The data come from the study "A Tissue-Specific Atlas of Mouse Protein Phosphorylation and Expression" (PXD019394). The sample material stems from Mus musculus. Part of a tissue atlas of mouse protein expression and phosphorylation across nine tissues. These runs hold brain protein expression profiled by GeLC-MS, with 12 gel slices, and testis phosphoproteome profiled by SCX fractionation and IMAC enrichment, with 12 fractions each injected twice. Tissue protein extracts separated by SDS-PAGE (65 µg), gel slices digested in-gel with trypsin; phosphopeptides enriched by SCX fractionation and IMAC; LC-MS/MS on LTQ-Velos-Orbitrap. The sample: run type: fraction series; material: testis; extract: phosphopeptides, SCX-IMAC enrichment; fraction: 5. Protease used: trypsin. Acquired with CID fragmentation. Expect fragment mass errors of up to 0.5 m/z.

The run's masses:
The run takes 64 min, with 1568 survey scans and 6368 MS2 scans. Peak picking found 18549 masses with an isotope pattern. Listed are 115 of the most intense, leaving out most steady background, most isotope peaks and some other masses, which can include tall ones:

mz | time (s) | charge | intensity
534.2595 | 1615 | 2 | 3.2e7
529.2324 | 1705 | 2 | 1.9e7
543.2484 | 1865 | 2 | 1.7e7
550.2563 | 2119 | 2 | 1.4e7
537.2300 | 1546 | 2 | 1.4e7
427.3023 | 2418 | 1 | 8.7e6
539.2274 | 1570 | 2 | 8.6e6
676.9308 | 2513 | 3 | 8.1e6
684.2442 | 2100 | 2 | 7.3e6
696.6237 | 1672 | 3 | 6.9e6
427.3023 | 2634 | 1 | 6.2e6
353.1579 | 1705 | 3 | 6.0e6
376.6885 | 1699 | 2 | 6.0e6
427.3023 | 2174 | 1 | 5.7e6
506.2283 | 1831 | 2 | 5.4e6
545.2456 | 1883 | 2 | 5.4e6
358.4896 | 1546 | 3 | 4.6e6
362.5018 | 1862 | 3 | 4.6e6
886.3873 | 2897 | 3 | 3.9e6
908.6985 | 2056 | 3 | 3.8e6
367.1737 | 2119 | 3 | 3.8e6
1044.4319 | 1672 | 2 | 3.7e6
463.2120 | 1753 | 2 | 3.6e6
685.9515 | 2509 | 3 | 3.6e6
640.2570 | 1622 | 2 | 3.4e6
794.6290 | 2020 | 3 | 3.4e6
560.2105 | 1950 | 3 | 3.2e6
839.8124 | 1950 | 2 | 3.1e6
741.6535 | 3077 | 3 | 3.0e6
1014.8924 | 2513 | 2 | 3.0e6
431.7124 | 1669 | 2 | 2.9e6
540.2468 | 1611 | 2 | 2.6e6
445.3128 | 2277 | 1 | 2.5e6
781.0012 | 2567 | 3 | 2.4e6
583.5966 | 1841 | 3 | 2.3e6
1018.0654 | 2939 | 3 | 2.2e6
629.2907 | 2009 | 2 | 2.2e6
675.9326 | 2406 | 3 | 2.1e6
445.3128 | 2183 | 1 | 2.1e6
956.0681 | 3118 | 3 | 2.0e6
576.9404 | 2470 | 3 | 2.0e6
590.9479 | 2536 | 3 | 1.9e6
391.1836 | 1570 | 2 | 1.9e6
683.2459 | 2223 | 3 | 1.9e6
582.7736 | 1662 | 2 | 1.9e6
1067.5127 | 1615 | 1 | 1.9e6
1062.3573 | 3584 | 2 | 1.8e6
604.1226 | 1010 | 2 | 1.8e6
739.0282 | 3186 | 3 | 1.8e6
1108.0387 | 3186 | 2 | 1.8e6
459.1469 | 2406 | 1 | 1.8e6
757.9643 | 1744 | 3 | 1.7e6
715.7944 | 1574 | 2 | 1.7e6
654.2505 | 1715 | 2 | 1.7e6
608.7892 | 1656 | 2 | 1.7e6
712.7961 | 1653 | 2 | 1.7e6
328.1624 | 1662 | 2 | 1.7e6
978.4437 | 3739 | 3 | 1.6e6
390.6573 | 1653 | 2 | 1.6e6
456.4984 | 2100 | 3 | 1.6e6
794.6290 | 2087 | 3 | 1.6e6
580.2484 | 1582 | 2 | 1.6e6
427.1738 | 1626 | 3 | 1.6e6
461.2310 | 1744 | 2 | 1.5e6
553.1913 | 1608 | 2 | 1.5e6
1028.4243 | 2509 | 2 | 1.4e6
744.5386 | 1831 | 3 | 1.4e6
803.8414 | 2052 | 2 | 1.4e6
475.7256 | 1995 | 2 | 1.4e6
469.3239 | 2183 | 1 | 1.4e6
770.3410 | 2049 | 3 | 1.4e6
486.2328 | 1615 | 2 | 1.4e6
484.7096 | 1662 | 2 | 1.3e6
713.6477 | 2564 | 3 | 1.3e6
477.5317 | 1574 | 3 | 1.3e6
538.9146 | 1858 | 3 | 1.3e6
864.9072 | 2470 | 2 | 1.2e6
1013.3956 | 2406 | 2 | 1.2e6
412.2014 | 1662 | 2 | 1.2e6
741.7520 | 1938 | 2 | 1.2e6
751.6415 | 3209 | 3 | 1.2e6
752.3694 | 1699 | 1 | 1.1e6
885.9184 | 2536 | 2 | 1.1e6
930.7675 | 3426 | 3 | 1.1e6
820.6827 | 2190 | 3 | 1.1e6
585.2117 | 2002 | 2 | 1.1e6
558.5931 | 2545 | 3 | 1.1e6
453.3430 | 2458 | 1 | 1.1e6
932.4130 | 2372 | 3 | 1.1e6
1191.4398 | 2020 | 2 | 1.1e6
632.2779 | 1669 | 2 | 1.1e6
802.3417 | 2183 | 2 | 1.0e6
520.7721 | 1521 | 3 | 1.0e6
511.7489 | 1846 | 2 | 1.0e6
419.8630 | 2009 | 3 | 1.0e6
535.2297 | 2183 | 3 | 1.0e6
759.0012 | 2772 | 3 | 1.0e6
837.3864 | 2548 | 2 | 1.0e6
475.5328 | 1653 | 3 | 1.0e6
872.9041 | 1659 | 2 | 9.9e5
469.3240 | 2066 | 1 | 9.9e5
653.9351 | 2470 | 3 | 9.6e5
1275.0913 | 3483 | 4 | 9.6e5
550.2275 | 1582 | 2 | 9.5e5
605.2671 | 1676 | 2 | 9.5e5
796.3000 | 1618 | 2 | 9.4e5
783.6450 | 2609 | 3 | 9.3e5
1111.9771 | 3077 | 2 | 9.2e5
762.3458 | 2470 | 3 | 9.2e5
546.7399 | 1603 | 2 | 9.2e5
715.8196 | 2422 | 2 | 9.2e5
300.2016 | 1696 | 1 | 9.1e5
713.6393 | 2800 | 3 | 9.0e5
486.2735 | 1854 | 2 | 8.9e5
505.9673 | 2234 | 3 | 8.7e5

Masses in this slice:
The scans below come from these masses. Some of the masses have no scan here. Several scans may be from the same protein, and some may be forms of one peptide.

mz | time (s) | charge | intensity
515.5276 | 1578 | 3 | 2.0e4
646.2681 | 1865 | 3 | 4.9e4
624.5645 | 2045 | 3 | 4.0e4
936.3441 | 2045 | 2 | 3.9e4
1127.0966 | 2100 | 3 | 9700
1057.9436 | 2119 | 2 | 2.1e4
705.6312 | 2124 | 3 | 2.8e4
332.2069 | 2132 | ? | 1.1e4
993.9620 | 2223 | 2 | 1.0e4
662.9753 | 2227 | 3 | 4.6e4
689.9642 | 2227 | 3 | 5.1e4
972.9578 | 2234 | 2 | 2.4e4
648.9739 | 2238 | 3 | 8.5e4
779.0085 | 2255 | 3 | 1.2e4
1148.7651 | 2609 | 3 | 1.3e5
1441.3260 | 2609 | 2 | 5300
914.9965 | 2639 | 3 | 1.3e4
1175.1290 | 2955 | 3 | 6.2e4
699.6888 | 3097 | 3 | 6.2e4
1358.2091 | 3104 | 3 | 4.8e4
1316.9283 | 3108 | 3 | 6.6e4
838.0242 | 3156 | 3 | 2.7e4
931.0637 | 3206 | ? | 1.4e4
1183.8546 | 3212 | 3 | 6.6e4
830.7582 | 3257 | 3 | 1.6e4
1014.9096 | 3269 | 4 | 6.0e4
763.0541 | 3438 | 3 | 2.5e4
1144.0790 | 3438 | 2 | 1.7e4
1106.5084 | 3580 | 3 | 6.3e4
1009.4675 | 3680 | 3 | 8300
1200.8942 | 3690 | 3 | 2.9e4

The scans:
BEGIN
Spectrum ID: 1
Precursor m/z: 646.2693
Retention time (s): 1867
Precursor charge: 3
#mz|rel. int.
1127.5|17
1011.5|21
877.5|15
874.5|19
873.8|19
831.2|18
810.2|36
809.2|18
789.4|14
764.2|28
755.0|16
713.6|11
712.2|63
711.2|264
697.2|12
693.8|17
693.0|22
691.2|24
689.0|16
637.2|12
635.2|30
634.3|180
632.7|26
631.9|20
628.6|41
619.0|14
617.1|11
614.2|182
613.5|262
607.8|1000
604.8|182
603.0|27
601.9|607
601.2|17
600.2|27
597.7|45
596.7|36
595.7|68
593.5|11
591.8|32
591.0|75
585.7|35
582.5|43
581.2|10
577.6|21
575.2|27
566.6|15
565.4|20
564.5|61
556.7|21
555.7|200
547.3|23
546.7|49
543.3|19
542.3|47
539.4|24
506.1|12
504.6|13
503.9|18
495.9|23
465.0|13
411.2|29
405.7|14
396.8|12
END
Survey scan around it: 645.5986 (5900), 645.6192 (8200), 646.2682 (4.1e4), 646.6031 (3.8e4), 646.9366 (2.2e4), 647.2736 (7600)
Sequence: AAMHTYSS(+79.97)PTVATQS(+79.97)PK
Estimated confidence: tentative
Other possibilities: AAMHTYS(+79.97)SPTVATQS(+79.97)PK [speculative]; AAMHTYSS(+79.97)PTVAT(+79.97)QSPK [speculative]; AAMHTY(+79.97)SSPTVATQS(+79.97)PK [speculative]
Too few site-determining ions to place the modification firmly.
Annotation for the first candidate: {"y5-H3PO4": 542.3, "y5-H3PO4 isotope": 543.3, "b12-H3PO4++": 600.2, "b11-H2O++": 604.8, "y11++": 631.9, "y6": 711.2, "y7": 810.2}

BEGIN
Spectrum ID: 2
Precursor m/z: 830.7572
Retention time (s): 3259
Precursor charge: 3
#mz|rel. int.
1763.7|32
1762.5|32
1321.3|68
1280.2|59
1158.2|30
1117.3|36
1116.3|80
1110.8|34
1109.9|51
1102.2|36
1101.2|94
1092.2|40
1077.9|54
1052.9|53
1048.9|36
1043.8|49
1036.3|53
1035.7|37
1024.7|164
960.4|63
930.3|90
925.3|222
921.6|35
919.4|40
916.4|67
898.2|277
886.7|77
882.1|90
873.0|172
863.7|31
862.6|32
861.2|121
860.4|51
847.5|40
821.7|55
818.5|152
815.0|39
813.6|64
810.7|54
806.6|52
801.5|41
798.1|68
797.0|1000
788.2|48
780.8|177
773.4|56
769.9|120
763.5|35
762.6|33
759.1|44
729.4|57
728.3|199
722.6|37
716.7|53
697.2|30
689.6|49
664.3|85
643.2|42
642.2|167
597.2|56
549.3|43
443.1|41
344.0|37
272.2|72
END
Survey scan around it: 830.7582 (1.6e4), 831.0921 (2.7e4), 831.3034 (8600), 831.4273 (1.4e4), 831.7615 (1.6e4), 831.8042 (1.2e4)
Sequence: (+42.01)-MLGVQAQKPPPGQWTTPPFDPR
Estimated confidence: firm
Annotation: {"y2": 272.2, "b3": 344.0, "b4": 443.1, "b6": 642.2, "b6 isotope": 643.2, "y6": 728.3, "y6 isotope": 729.4, "b14++": 780.8, "y14++": 797.0, "y15++": 861.2, "b16-H2O++": 873.0, "b16++": 882.1, "b8": 898.2, "y16++": 925.3, "y8": 930.3, "y17++": 960.4, "y18++": 1024.7, "b20-H2O++": 1101.2, "b20++": 1109.9, "y9": 1116.3, "y9 isotope": 1117.3}

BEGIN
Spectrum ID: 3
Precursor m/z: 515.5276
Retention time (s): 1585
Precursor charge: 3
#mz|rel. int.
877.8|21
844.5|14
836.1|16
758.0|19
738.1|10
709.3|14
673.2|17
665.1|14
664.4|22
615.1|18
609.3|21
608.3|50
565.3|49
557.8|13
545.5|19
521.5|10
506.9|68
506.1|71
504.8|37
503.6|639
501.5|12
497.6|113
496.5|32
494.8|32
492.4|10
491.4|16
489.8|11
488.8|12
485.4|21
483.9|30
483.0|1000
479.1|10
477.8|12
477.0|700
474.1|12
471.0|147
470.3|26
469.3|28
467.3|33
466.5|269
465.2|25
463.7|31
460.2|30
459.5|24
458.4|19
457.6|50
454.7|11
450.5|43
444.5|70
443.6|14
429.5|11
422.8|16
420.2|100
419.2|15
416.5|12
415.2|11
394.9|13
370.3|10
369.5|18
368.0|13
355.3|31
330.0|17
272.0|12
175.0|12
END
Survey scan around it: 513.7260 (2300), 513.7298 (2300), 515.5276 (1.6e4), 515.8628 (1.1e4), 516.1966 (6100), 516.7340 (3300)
Sequence: S(+79.97)RS(+79.97)ESETSTMAAK
Estimated confidence: tentative
Other possibilities: S(+79.97)RSES(+79.97)ETSTMAAK [speculative]; SRS(+79.97)ES(+79.97)ETSTMAAK [speculative]
Too few site-determining ions to place the modification firmly.
Annotation for the first candidate: {"y7++": 355.3, "b7++": 469.3, "p-H3PO4+++": 483.0, "b8-H2O++": 503.6, "y6": 608.3, "b11++": 664.4}

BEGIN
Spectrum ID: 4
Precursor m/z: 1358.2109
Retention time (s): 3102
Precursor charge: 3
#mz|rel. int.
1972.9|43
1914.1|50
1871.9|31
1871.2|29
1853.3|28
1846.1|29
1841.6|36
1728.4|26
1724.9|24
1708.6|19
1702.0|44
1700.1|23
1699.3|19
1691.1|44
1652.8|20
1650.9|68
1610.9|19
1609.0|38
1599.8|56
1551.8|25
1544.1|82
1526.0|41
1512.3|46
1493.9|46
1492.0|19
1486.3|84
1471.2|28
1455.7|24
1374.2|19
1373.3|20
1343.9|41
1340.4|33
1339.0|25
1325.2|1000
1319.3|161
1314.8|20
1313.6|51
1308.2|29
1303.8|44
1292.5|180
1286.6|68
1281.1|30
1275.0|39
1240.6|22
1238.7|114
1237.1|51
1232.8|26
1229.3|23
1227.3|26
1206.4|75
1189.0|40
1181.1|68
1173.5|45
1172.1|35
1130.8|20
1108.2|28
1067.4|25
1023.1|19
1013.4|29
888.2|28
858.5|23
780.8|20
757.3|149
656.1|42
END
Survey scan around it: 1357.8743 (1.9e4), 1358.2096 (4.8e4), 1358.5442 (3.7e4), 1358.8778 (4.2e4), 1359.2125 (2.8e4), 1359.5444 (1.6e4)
Sequence: IDEPNTPYHNMIGDDEDAYS(+79.97)DS(+79.97)EGNEVM(+15.99)TPDILAK picked at isotope +1
Estimated confidence: tentative
Other possibilities: IDEPNTPYHNMIGDDEDAY(+79.97)SDS(+79.97)EGNEVM(+15.99)TPDILAK picked at isotope +1 [speculative]; IDEPNTPYHNMIGDDEDAY(+79.97)S(+79.97)DSEGNEVM(+15.99)TPDILAK picked at isotope +1 [speculative]; IDEPNT(+79.97)PYHNMIGDDEDAYSDS(+79.97)EGNEVM(+15.99)TPDILAK picked at isotope +1 [speculative]
Too few site-determining ions to place the modification firmly.
Annotation for the first candidate: {"y7": 757.3, "b9": 1067.4, "y21-H3PO4++": 1189.0, "b21++": 1237.1, "y32+++": 1238.7, "y23-H3PO4++": 1275.0, "p-H3PO4+++": 1325.2, "b26-H3PO4++": 1486.3, "b28-H3PO4++": 1609.0, "b16": 1841.6, "b32++": 1871.2, "b34-H3PO4++": 1914.1}

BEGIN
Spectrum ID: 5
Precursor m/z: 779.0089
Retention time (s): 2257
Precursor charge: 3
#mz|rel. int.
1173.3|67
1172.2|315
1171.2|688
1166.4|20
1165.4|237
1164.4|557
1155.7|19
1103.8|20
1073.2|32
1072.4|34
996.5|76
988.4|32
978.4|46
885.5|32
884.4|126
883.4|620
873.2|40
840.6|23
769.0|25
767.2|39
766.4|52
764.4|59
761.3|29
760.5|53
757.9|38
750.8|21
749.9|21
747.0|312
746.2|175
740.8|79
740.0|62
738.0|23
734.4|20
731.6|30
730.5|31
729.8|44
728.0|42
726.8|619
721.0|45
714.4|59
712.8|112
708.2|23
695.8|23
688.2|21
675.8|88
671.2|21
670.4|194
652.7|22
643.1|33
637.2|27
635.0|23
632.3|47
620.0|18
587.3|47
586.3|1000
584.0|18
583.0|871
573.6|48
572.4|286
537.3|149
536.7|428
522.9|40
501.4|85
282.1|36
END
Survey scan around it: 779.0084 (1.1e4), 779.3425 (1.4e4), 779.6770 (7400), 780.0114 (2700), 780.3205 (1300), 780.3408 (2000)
Sequence: (-17.03)-QRRS(+79.97)S(+79.97)DQAVPAIPTSNSYSK
Estimated confidence: good
Annotation: {"b7++": 501.4, "b8++": 536.7, "b9-H3PO4++": 537.3, "y11++": 583.0, "y12++": 632.3, "b11++": 670.4, "b12++": 726.8, "p-H3PO4+++": 746.2, "b6": 873.2, "y8": 883.4, "y8 isotope": 884.4, "y9-H2O": 978.4, "y9": 996.5, "b8": 1072.4, "y11": 1164.4, "y11 isotope": 1165.4, "b9": 1171.2, "b9 isotope": 1172.2}

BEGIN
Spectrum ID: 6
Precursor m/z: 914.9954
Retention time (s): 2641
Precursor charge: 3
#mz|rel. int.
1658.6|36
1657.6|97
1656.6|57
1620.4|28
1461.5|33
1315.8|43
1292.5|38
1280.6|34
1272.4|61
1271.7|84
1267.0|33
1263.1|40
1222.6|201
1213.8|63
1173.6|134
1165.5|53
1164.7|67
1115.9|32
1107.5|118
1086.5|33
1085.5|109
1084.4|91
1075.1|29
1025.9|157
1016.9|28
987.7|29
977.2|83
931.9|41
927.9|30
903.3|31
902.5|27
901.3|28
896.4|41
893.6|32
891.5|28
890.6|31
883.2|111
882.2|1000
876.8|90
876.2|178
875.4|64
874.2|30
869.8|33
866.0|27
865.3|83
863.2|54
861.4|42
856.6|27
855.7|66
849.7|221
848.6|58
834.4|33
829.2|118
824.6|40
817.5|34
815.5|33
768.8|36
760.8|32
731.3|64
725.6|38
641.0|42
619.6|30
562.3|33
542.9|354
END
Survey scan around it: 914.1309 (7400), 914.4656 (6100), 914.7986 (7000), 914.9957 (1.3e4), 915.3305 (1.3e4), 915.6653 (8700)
Sequence: ISVDDYGMDLNS(+79.97)DDSTDDES(+79.97)HPR
Estimated confidence: tentative
Other possibilities: ISVDDYGMDLNS(+79.97)DDS(+79.97)TDDESHPR [speculative]; ISVDDYGMDLNS(+79.97)DDST(+79.97)DDESHPR [speculative]
Too few site-determining ions to place the modification firmly.
Annotation for the first candidate: {"y9++": 562.3, "y12++": 760.8, "y13-H3PO4++": 768.8, "y14-H2O++": 865.3, "p-H3PO4+++": 882.2, "y15++": 931.9, "y17-H3PO4++": 977.2, "y17++": 1025.9, "b19++": 1084.4, "y18++": 1107.5, "y19-H3PO4++": 1115.9, "y20-H3PO4++": 1173.6, "y20++": 1222.6, "y21++": 1271.7, "b12-H3PO4": 1292.5}

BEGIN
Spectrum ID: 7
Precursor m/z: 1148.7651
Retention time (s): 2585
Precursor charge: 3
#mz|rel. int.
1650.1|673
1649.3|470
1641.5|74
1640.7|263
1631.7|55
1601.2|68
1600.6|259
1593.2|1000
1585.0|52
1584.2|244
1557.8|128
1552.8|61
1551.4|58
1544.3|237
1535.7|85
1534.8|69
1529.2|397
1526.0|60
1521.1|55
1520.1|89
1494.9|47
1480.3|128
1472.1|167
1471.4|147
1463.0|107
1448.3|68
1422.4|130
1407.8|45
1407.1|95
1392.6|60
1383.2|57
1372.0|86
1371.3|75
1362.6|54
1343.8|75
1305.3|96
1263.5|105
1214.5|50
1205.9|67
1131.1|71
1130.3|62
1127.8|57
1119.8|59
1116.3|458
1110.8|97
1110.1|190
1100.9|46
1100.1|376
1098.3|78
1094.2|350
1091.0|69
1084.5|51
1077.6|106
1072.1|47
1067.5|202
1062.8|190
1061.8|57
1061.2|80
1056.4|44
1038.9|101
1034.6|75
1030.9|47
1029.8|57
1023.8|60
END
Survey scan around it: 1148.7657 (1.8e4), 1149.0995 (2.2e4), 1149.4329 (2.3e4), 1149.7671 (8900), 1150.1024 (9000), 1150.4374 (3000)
Sequence: DDGDEEGLLT(+79.97)HS(+79.97)EEELEHSQDTDAEDGALQ
Estimated confidence: tentative
Other possibilities: DDGDEEGLLT(+79.97)HSEEELEHS(+79.97)QDTDAEDGALQ [speculative]; DDGDEEGLLTHS(+79.97)EEELEHS(+79.97)QDTDAEDGALQ [speculative]
Too few site-determining ions to place the modification firmly.
Annotation for the first candidate: {"y10": 1034.6, "b27+++": 1038.9, "b29+++": 1100.1, "y29+++": 1110.8, "p-H3PO4+++": 1116.3, "b20++": 1205.9, "b21-H3PO4++": 1214.5, "b21++": 1263.5, "y24++": 1392.6, "b24++": 1407.1, "b25-H3PO4++": 1422.4, "b25++": 1471.4, "b26-H3PO4++": 1480.3, "b26-H2O++": 1520.1, "b26++": 1529.2, "b28-H3PO4++": 1544.3, "b27++": 1557.8, "b28-H2O++": 1584.2, "b28++": 1593.2, "b29-H3PO4++": 1600.6, "b29-H2O++": 1640.7, "b29++": 1650.1}

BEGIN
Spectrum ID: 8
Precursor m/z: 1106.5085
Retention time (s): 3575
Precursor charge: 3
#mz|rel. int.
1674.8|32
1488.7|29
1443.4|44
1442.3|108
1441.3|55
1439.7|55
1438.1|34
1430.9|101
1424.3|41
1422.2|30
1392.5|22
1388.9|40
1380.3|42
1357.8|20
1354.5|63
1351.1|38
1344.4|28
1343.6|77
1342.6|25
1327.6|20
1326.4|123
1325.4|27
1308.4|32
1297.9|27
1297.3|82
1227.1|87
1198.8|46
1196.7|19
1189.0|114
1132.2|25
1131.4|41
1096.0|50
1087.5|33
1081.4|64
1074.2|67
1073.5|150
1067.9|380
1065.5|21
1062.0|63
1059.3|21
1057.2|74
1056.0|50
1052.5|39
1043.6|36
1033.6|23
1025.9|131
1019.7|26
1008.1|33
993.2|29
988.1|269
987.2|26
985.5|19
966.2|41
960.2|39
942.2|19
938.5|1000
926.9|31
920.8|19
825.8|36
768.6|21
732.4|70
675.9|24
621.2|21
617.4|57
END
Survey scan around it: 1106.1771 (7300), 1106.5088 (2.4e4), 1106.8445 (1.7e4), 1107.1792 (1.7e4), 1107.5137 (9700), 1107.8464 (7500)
Sequence: LEVTS(+79.97)DSEDASEVPEWLREGEYVVVGTNK
Estimated confidence: good
Other possibilities: LEVT(+79.97)SDSEDASEVPEWLREGEYVVVGTNK [speculative]; LEVTSDS(+79.97)EDASEVPEWLREGEYVVVGTNK [speculative]
Too few site-determining ions to place the modification firmly.
Annotation for the first candidate: {"y6": 617.4, "y16++": 938.5, "y17++": 988.1, "y27+++": 1025.9, "y18++": 1052.5, "y10": 1065.5, "y19++": 1096.0, "y20++": 1131.4, "y21++": 1189.0, "y23++": 1297.3, "b12-H2O": 1325.4, "b12-NH3": 1326.4, "b12": 1343.6, "b23++": 1351.1, "y24++": 1354.5, "y25++": 1438.1, "y26-H3PO4++": 1439.7, "b13": 1442.3, "b13 isotope": 1443.4, "y26++": 1488.7}

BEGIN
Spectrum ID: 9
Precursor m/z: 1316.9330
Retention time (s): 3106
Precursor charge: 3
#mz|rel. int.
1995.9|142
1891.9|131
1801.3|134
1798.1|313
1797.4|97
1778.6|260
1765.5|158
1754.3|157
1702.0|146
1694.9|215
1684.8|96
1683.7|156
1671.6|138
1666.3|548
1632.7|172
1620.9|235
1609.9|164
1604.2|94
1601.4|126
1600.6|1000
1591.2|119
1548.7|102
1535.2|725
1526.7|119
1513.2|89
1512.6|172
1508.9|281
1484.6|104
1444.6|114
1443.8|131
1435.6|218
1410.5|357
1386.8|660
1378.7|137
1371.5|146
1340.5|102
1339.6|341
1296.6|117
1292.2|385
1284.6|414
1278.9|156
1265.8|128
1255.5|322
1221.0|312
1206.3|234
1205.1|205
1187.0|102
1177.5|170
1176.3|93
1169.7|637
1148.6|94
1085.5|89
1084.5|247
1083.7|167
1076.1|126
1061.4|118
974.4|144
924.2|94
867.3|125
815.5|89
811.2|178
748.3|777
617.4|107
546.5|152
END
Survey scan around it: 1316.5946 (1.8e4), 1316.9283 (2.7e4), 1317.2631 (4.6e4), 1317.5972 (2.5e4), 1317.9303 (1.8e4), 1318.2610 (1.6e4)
Sequence: unidentified

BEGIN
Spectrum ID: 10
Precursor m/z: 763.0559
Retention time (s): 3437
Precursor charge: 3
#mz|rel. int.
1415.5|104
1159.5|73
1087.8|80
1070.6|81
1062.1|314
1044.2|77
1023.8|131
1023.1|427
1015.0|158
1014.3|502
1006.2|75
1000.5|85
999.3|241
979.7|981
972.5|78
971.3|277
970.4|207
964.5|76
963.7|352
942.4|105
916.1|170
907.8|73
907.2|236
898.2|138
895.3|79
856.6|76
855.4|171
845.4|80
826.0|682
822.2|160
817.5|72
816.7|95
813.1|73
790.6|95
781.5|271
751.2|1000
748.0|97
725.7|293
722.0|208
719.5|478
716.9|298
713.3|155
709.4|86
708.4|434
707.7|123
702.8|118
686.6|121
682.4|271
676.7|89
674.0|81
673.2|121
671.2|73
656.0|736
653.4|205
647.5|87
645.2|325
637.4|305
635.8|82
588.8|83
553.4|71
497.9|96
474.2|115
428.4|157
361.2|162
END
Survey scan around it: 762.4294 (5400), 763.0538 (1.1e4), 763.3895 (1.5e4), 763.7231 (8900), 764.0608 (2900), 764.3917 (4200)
Sequence: (+42.01)-AESPAFLSAKDEGSFAYLTIK
Estimated confidence: firm
Annotation: {"y3": 361.2, "y7++": 428.4, "y4": 474.2, "b12-H2O++": 635.8, "y5": 637.4, "b6": 645.2, "y18+++": 653.4, "b13++": 673.2, "y19+++": 682.4, "y12++": 686.6, "y6": 708.4, "y6 isotope": 709.4, "b14++": 716.9, "y13++": 722.0, "b15-H2O++": 781.5, "b15++": 790.6, "y15-H2O++": 813.1, "y15++": 822.2, "b16++": 826.0, "b8": 845.4, "y7": 855.4, "y7 isotope": 856.6, "y16++": 895.3, "b9-H2O or b17-H2O++": 898.2, "b17++": 907.2, "y8": 942.4, "b18++": 963.7, "y18-H2O++": 970.4, "y18++": 979.7, "y9": 999.3, "y19++": 1023.1, "b10": 1044.2, "b20-H2O++": 1062.1, "y20++": 1087.8, "b11": 1159.5}

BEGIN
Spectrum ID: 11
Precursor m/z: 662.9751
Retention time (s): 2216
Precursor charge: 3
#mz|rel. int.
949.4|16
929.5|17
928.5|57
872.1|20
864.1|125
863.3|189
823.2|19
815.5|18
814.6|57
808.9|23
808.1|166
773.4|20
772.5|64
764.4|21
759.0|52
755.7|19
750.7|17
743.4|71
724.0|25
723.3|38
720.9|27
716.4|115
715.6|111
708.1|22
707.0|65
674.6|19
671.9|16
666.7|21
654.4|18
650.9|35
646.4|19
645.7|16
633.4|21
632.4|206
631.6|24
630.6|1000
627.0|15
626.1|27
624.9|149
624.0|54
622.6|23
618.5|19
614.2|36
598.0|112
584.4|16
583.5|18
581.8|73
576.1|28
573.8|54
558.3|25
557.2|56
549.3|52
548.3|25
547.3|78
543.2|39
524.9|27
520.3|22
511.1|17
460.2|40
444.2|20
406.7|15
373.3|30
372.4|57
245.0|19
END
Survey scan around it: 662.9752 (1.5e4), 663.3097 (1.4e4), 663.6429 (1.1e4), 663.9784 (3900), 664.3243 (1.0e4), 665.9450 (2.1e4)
Sequence: MLQALS(+79.97)PKQS(+79.97)PVSSPTR
Estimated confidence: firm
Annotation: {"y4": 460.2, "y5": 547.3, "y5 isotope": 548.3, "b5": 557.2, "b5 isotope": 558.3, "b10-H3PO4++": 573.8, "p-H3PO4+++": 630.6, "y11++": 632.4, "b13-H3PO4++ or y12++": 715.6, "b12++": 720.9, "y7": 743.4, "y13++": 772.5, "y14++ or b14++": 808.1, "y15-H2O++ or y15-NH3++": 863.3, "y15++": 872.1, "y16++": 928.5}

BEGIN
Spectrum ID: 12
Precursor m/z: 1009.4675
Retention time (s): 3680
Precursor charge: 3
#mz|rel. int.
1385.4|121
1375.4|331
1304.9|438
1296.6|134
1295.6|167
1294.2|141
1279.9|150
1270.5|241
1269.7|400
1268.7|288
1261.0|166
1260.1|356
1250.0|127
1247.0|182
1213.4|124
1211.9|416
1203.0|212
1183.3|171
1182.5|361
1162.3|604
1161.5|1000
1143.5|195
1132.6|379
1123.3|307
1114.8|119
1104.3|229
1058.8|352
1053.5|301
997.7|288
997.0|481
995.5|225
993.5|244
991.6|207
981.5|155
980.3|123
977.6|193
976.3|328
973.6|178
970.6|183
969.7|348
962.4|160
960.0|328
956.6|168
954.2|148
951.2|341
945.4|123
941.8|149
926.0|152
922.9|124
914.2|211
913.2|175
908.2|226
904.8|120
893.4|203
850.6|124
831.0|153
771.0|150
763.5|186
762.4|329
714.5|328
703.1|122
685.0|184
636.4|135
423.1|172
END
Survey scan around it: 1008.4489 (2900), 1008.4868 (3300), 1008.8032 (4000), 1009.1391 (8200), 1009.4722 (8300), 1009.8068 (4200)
Sequence: none found

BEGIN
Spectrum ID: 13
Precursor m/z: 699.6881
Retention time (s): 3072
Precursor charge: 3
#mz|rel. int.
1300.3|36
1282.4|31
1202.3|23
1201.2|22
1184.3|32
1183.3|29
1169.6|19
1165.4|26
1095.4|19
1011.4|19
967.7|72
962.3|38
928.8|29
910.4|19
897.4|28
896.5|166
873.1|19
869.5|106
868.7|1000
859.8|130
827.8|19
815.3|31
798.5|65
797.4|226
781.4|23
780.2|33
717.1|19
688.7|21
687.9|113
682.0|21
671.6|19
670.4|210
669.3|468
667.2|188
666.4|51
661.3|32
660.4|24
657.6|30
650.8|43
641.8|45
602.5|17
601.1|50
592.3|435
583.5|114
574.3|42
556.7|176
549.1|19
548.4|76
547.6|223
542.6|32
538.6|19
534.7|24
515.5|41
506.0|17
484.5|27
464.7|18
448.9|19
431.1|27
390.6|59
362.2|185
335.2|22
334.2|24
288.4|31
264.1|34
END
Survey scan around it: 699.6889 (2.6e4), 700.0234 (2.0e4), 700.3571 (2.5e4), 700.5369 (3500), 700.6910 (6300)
Sequence: PPS(+79.97)PPTGTLTTAVQPFHLR
Estimated confidence: firm
Annotation: {"b3-H3PO4": 264.1, "y2": 288.4, "a3": 334.2, "b3": 362.2, "y8++": 484.5, "b10++": 515.5, "b11-H2O++": 556.7, "b12-H2O++": 592.3, "b13++": 650.8, "p-H3PO4+++": 667.2, "y5": 669.3, "y5 isotope": 670.4, "y6": 797.4, "y6 isotope": 798.5, "b8": 815.3, "y16-H2O++": 859.8, "y16++": 868.7, "y7": 896.5, "y7 isotope": 897.4, "y8": 967.7, "y10": 1169.6}

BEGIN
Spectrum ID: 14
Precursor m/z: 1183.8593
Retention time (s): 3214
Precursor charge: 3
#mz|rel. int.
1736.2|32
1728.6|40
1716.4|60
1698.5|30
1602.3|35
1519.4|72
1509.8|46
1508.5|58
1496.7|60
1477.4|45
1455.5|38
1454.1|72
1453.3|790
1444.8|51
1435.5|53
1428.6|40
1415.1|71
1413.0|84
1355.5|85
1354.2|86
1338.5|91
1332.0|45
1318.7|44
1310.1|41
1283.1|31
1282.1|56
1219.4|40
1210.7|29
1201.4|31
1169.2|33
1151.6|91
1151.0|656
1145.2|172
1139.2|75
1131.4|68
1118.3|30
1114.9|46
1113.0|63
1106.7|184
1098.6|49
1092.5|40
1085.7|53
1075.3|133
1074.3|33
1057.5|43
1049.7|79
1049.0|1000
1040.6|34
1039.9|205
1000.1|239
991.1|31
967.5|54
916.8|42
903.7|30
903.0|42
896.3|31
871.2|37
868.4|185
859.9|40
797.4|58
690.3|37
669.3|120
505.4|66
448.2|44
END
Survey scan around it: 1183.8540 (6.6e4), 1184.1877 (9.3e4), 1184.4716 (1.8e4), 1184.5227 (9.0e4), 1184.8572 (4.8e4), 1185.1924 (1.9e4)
Sequence: LS(+79.97)EEGQEDSGPEDPPS(+79.97)PPTGTLTTAVQPFHLR
Estimated confidence: tentative
Other possibilities: LSEEGQEDS(+79.97)GPEDPPS(+79.97)PPTGTLTTAVQPFHLR [speculative]
Too few site-determining ions to place the modification firmly.
Annotation for the first candidate: {"y5": 669.3, "y6": 797.4, "y16++": 868.4, "y7": 896.3, "y17-H3PO4++": 903.0, "y8": 967.5, "y19-H3PO4++": 1000.1, "y19-H2O++": 1039.9, "y19++": 1049.0, "y20-H3PO4++": 1057.5, "b20-H2O++ or b20-NH3++": 1075.3, "y20++": 1106.7, "p-H3PO4+++": 1151.0, "b12": 1338.5, "b13-H3PO4": 1355.5, "y27-H3PO4++": 1428.6, "b13-H2O": 1435.5, "b13": 1453.3, "b13 isotope": 1454.1, "b16-H3PO4": 1716.4}

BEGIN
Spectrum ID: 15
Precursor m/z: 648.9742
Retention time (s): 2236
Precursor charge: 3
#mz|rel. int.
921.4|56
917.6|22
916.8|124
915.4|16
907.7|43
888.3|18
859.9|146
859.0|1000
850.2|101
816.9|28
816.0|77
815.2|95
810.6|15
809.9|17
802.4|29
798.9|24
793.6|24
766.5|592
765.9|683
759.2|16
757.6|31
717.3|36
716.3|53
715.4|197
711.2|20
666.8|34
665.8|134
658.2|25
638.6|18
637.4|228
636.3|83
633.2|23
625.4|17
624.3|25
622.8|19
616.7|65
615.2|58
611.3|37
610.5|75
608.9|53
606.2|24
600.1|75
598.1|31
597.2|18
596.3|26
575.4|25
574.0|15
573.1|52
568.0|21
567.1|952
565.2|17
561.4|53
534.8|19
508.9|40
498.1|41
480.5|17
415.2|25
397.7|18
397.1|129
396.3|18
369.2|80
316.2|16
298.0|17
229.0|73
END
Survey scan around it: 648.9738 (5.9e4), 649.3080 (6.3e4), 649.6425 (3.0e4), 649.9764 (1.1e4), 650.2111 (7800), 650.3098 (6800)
Sequence: LDSVTVNSLKAT(+79.97)PQS(+79.97)PK
Estimated confidence: good
Annotation: {"b2": 229.0, "b4-H2O": 397.1, "b4": 415.2, "b5-H2O": 498.1, "b12-H3PO4++": 606.2, "y10++": 608.9, "b6": 615.2, "y5": 636.3, "y11++": 665.8, "y12++": 715.4, "y13++": 765.9, "b15-H3PO4++": 802.4, "y14++": 815.2, "y15++": 859.0, "y16++": 916.8}

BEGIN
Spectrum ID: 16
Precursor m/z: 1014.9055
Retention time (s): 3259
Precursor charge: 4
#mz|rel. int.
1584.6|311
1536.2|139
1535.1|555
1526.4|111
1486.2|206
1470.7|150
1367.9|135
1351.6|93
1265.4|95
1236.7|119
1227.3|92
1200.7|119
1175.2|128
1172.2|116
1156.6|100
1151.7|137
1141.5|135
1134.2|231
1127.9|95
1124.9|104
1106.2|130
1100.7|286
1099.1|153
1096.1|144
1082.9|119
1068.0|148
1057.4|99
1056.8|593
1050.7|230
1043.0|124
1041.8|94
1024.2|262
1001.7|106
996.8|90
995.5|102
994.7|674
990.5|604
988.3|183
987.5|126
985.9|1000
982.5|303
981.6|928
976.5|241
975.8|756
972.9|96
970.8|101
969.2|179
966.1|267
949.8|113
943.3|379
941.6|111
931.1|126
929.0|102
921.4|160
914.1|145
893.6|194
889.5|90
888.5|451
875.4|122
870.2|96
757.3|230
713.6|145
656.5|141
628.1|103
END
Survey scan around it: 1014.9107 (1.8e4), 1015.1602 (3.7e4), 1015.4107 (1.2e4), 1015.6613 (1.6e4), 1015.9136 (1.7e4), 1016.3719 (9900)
Sequence: IDEPNTPYHNMIGDDEDAYS(+79.97)DS(+79.97)EGNEVMTPDILAK picked at isotope +1
Estimated confidence: speculative
Other possibilities: IDEPNT(+79.97)PYHNMIGDDEDAYS(+79.97)DSEGNEVMTPDILAK picked at isotope +1 [speculative]; IDEPNT(+79.97)PYHNMIGDDEDAYSDS(+79.97)EGNEVMTPDILAK picked at isotope +1 [speculative]; IDEPNTPYHNMIGDDEDAY(+79.97)S(+79.97)DSEGNEVMTPDILAK picked at isotope +1 [speculative]
Too few site-determining ions to place the modification firmly.
Annotation for the first candidate: {"y6": 656.5, "b12++": 713.6, "y7": 757.3, "y8": 888.5, "y8 isotope": 889.5, "b16++": 921.4, "y17-H3PO4++": 966.1, "y9": 987.5, "p-H3PO4++++": 990.5, "y18-H3PO4++": 1001.7, "y27+++": 1043.0, "y18++": 1050.7, "b19++": 1096.1, "b25++": 1470.7, "b26-H3PO4++ or y26-H2O++": 1486.2, "b26++": 1535.1, "b27++": 1584.6}

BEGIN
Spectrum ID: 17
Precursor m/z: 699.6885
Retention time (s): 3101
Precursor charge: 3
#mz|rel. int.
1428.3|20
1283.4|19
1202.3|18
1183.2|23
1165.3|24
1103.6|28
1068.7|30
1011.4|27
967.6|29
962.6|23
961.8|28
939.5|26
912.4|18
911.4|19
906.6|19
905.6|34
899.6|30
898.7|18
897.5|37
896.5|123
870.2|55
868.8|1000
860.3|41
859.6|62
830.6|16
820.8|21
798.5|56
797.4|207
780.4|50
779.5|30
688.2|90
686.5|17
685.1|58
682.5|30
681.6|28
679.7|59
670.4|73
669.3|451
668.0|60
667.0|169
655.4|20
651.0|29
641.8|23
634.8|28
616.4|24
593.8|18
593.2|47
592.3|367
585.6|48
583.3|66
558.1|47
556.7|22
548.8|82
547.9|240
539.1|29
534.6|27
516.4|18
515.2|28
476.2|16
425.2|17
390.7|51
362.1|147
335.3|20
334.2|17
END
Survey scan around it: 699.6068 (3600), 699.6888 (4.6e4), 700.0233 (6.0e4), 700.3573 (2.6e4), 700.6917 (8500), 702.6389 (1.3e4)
The same precursor as scan 13 and at about the same time. Shared peaks include scan 13's b3, b10++, b13++, y5, y6, y7, y8 and y16++.
Sequence: PPS(+79.97)PPTGTLTTAVQPFHLR
Estimated confidence: good
Annotation: {"b3": 362.1, "b10++": 515.2, "b12-H2O++": 592.3, "b7-H3PO4": 616.4, "b13++": 651.0, "p-H3PO4+++": 667.0, "y5": 669.3, "y5 isotope": 670.4, "y6-NH3": 780.4, "y6": 797.4, "y6 isotope": 798.5, "y16++": 868.8, "y7": 896.5, "y7 isotope": 897.5, "b17++": 905.6, "y8": 967.6, "y9": 1068.7, "b12-H3PO4": 1103.6}

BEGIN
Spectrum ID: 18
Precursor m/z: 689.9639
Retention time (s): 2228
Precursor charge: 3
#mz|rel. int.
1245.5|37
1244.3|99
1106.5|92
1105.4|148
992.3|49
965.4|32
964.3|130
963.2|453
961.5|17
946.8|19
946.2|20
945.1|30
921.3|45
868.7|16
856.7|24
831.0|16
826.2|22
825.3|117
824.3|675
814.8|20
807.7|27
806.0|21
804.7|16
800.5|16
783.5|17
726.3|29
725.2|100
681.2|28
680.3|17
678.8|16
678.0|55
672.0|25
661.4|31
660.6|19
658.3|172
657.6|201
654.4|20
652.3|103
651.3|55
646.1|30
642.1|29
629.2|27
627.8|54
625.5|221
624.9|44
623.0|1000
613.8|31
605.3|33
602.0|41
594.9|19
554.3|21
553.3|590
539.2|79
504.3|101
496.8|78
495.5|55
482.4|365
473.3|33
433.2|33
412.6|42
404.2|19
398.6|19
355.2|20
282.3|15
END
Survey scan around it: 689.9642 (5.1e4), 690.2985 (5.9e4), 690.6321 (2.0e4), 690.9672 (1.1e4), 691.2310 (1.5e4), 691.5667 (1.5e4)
Sequence: RSS(+79.97)DQAVPAIPTSNSY(+79.97)SK
Estimated confidence: speculative
Other possibilities: RS(+79.97)SDQAVPAIPTSNSY(+79.97)SK [speculative]; RSS(+79.97)DQAVPAIPTSNS(+79.97)YSK [speculative]; RS(+79.97)SDQAVPAIPTSNS(+79.97)YSK [speculative]
Too few site-determining ions to place the modification firmly.
Annotation for the first candidate: {"y8++": 482.4, "b9++": 496.8, "b10-H3PO4++": 504.3, "y9++": 539.2, "b10++": 553.3, "y11-H2O++": 613.8, "y11++": 623.0, "b12++": 652.3, "p-H3PO4+++": 657.6, "b6": 725.2, "b7": 824.3, "b7 isotope": 825.3, "b8": 921.3, "y8": 963.2, "y8 isotope": 964.3, "b9": 992.3, "b10": 1105.4, "b10 isotope": 1106.5, "y11": 1244.3, "y11 isotope": 1245.5}

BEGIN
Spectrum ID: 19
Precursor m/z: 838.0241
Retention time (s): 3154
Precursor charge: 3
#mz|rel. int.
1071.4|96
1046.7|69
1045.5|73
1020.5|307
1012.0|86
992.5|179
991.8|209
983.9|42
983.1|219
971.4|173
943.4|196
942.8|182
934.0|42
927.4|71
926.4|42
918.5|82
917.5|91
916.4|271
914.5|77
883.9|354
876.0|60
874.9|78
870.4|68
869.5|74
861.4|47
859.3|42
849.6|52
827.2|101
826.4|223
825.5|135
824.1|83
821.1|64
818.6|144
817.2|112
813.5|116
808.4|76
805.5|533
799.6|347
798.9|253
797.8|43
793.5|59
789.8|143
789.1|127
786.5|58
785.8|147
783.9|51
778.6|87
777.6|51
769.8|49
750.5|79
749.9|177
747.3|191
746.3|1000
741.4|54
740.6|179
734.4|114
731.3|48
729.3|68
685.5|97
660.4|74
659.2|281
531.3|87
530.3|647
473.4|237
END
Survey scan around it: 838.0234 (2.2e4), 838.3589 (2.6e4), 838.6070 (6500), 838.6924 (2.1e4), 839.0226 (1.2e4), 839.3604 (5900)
Sequence: T(+79.97)LRFS(+79.97)LC(+57.02)SDNLEGISEGPSNR
Estimated confidence: tentative
Other possibilities: TLRFS(+79.97)LC(+57.02)S(+79.97)DNLEGISEGPSNR [speculative]; T(+79.97)LRFSLC(+57.02)S(+79.97)DNLEGISEGPSNR [speculative]
Too few site-determining ions to place the modification firmly.
Annotation for the first candidate: {"y5": 530.3, "y5 isotope": 531.3, "y6": 659.2, "y6 isotope": 660.4, "b11-H3PO4++ or y13-H2O++": 685.5, "b11++": 734.4, "y7": 746.3, "y7 isotope": 747.3, "b12-H3PO4++": 749.9, "b12-H2O++": 789.8, "b12++": 798.9, "p-H3PO4+++": 805.5, "y8": 859.3, "b14++": 883.9, "y9": 916.4, "y9 isotope": 917.5, "b15++": 927.4, "b17-H3PO4++": 971.4, "b16++": 991.8, "b17++": 1020.5, "y10": 1045.5}

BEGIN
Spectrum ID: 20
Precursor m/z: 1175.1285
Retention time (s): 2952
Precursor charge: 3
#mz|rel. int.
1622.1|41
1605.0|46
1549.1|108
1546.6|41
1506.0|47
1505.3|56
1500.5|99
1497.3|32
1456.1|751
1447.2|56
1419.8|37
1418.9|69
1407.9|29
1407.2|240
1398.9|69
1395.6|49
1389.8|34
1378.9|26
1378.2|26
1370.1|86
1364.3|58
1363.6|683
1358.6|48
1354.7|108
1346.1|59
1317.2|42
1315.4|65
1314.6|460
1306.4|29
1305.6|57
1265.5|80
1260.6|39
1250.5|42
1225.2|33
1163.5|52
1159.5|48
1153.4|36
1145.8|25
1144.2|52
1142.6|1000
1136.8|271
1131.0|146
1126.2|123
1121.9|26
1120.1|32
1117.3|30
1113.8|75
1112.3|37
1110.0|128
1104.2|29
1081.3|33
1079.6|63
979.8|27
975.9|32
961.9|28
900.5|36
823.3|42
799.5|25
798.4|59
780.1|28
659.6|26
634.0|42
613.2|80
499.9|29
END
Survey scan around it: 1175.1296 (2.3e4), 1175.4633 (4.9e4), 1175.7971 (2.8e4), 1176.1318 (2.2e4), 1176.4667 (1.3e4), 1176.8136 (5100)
Sequence: IALESVGQPEEQMES(+79.97)GNC(+57.02)S(+79.97)GGDDDWTHLSSK
Estimated confidence: speculative
Other possibilities: IALESVGQPEEQMESGNC(+57.02)S(+79.97)GGDDDWTHLSS(+79.97)K [speculative]; IALESVGQPEEQMESGNC(+57.02)S(+79.97)GGDDDWTHLS(+79.97)SK [speculative]; IALESVGQPEEQMES(+79.97)GNC(+57.02)SGGDDDWTHLSS(+79.97)K [speculative]
Too few site-determining ions to place the modification firmly.
Annotation for the first candidate: {"b6": 613.2, "b8": 798.4, "b8 isotope": 799.5, "y19++": 1121.9, "y20-H3PO4++": 1136.8, "p-H3PO4+++": 1142.6, "y21++": 1250.5, "y11": 1260.6, "y23-H3PO4++ or y22++": 1314.6, "y23-H2O++": 1354.7, "y23++": 1363.6, "y25-H3PO4++": 1407.2, "y25++": 1456.1, "y27-H3PO4++": 1500.5, "y14-H3PO4": 1546.6, "y27++": 1549.1}

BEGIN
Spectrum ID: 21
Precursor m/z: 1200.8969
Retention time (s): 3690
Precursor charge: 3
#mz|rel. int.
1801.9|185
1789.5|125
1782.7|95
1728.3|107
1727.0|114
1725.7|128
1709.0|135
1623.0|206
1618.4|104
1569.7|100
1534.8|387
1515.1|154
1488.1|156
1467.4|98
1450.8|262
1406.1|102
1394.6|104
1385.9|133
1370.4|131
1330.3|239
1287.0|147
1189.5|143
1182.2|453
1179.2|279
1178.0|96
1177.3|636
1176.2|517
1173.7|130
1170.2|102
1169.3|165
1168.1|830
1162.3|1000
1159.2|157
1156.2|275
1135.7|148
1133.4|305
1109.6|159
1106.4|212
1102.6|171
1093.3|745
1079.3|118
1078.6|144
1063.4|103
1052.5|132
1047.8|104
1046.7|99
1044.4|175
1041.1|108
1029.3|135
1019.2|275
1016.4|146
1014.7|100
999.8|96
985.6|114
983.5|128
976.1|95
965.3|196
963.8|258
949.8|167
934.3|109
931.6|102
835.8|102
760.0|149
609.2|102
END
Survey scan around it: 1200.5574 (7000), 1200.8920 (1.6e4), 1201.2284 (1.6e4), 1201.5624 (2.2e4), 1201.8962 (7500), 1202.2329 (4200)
Sequence: no confident match

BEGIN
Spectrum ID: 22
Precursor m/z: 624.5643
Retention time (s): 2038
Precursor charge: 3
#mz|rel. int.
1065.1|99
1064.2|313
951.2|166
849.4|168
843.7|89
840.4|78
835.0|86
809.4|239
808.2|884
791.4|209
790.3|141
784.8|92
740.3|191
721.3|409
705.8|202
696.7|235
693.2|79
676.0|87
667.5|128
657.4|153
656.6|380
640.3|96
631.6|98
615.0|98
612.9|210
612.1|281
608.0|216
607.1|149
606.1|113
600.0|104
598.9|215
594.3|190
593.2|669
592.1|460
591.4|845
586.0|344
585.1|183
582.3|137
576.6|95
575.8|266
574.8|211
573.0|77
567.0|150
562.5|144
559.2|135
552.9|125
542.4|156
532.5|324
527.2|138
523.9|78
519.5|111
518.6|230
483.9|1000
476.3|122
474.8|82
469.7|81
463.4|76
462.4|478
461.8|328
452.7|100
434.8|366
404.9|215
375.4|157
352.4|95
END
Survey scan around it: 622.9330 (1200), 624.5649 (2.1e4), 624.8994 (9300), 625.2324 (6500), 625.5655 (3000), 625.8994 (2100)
Sequence: GRS(+79.97)S(+79.97)GAC(+57.02)DISQMSAER
Estimated confidence: firm
Annotation: {"y4": 462.4, "y4 isotope": 463.4, "b8++": 476.3, "b9-H3PO4++": 483.9, "y9++": 518.6, "b10-H3PO4++": 527.2, "b9++": 532.5, "y15-H3PO4+++": 573.0, "b11-H3PO4++": 591.4, "p-H3PO4+++": 592.1, "y5": 593.2, "y5 isotope": 594.3, "y10++": 598.9, "b11++": 640.3, "b12-H3PO4++": 656.6, "b6": 676.0, "b12++": 705.8, "y6": 721.3, "b13-H2O++": 740.3, "b14++": 784.8, "y7-H2O": 790.3, "y7": 808.2, "y7 isotope": 809.4, "b15-H2O++": 840.4, "b15++": 849.4, "b8": 951.2, "b9": 1064.2, "b9 isotope": 1065.1}

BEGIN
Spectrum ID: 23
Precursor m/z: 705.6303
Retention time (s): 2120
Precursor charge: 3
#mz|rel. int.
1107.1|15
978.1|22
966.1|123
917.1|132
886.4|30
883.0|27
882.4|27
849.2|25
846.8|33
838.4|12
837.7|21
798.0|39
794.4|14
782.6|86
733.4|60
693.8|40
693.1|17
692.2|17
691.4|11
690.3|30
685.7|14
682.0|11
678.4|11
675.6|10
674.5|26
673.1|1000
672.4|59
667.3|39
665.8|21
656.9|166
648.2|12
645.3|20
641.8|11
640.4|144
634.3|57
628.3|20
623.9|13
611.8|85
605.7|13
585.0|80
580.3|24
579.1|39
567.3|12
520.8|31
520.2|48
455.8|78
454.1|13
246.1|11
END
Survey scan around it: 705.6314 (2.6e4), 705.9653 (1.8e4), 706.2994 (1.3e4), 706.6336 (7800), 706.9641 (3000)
Sequence: ALS(+79.97)AES(+79.97)EVEEPARGPGEAR
Estimated confidence: firm
Annotation: {"y9++": 455.8, "y10++": 520.2, "y11++": 585.0, "y17-H3PO4+++": 611.8, "y12++": 634.3, "p-H3PO4+++": 673.1, "y14-H3PO4++": 733.4, "y14++": 782.6, "y15-H3PO4++": 798.0, "y15++": 846.8, "y16++": 882.4, "b17-H3PO4++": 886.4, "y17-H3PO4++": 917.1, "y17++": 966.1}

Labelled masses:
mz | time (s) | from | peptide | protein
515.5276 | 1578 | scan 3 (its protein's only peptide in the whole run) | S(+79.97)RS(+79.97)ESETSTMAAK (site uncertain) | Ark2n (rests on one peptide)
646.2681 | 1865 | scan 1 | AAMHTYSS(+79.97)PTVATQS(+79.97)PK (site uncertain) | Ddx20
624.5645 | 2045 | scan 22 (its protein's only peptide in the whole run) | GRS(+79.97)S(+79.97)GAC(+57.02)DISQMSAER | Baz1a (rests on one peptide)
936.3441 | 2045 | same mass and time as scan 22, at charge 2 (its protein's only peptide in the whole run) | GRS(+79.97)S(+79.97)GAC(+57.02)DISQMSAER | Baz1a (rests on one peptide)
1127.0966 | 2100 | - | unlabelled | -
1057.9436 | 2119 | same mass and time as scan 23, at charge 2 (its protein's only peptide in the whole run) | ALS(+79.97)AES(+79.97)EVEEPARGPGEAR | Znf513 (rests on one peptide)
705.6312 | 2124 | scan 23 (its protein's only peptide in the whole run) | ALS(+79.97)AES(+79.97)EVEEPARGPGEAR | Znf513 (rests on one peptide)
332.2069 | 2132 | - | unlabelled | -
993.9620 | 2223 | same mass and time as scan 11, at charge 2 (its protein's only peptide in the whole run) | MLQALS(+79.97)PKQS(+79.97)PVSSPTR | Pcyt1b (rests on one peptide)
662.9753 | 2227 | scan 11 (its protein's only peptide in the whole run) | MLQALS(+79.97)PKQS(+79.97)PVSSPTR | Pcyt1b (rests on one peptide)
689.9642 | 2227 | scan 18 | RSS(+79.97)DQAVPAIPTSNSY(+79.97)SK (site uncertain) | Mark2
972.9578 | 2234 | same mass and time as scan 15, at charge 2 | LDSVTVNSLKAT(+79.97)PQS(+79.97)PK | Incenp
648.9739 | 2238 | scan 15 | LDSVTVNSLKAT(+79.97)PQS(+79.97)PK | Incenp
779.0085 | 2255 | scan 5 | (-17.03)-QRRS(+79.97)S(+79.97)DQAVPAIPTSNSYSK | Mark2
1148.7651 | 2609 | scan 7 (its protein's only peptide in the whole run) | DDGDEEGLLT(+79.97)HS(+79.97)EEELEHSQDTDAEDGALQ (site uncertain) | Raly (rests on one peptide)
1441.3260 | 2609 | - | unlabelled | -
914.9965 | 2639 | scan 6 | ISVDDYGMDLNS(+79.97)DDSTDDES(+79.97)HPR (site uncertain) | Incenp
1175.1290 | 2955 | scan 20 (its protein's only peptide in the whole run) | IALESVGQPEEQMES(+79.97)GNC(+57.02)S(+79.97)GGDDDWTHLSSK (only a guess) | Sqstm1, if the peptide is right (rests on one peptide)
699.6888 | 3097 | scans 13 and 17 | PPS(+79.97)PPTGTLTTAVQPFHLR | Tssc4
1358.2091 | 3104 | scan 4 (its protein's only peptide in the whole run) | IDEPNTPYHNMIGDDEDAYS(+79.97)DS(+79.97)EGNEVM(+15.99)TPDILAK picked at isotope +1 (only a guess) | Ppp1r2, if the peptide is right (rests on one peptide)
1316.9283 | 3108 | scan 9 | unlabelled | -
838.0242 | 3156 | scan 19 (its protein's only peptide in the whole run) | T(+79.97)LRFS(+79.97)LC(+57.02)SDNLEGISEGPSNR (site uncertain) | Gapvd1 (rests on one peptide)
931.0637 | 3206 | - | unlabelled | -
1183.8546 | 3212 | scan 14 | LS(+79.97)EEGQEDSGPEDPPS(+79.97)PPTGTLTTAVQPFHLR (site uncertain) | Tssc4
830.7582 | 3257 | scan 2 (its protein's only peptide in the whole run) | (+42.01)-MLGVQAQKPPPGQWTTPPFDPR | Cox6b2 (rests on one peptide)
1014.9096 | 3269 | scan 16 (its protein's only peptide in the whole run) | IDEPNTPYHNMIGDDEDAYS(+79.97)DS(+79.97)EGNEVMTPDILAK picked at isotope +1 (only a guess) | Ppp1r2, if the peptide is right (rests on one peptide)
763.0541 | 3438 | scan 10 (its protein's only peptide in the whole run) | (+42.01)-AESPAFLSAKDEGSFAYLTIK | Armt1 (rests on one peptide)
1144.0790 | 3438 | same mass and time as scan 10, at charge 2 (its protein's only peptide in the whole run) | (+42.01)-AESPAFLSAKDEGSFAYLTIK | Armt1 (rests on one peptide)
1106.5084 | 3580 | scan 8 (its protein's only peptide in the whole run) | LEVTS(+79.97)DSEDASEVPEWLREGEYVVVGTNK (site uncertain) | Kif13b (rests on one peptide)
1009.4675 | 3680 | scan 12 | unlabelled | -
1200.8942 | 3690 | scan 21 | unlabelled | -

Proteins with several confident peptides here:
- Scans 5 and 18: 2 peptides of Serine/threonine-protein kinase MARK2 (Mark2, Q05512). These scans cover residues 405-424 of its 776 residues.
- Scans 6 and 15: 2 peptides of Inner centromere protein (Incenp, Q9WU62). These scans cover residues 204-220 and 785-807 of its 880 residues.
- Scans 13, 14 and 17: 2 peptides of U5 small nuclear ribonucleoprotein TSSC4 (Tssc4, Q9JHE7). These scans cover residues 49-80 of its 317 residues.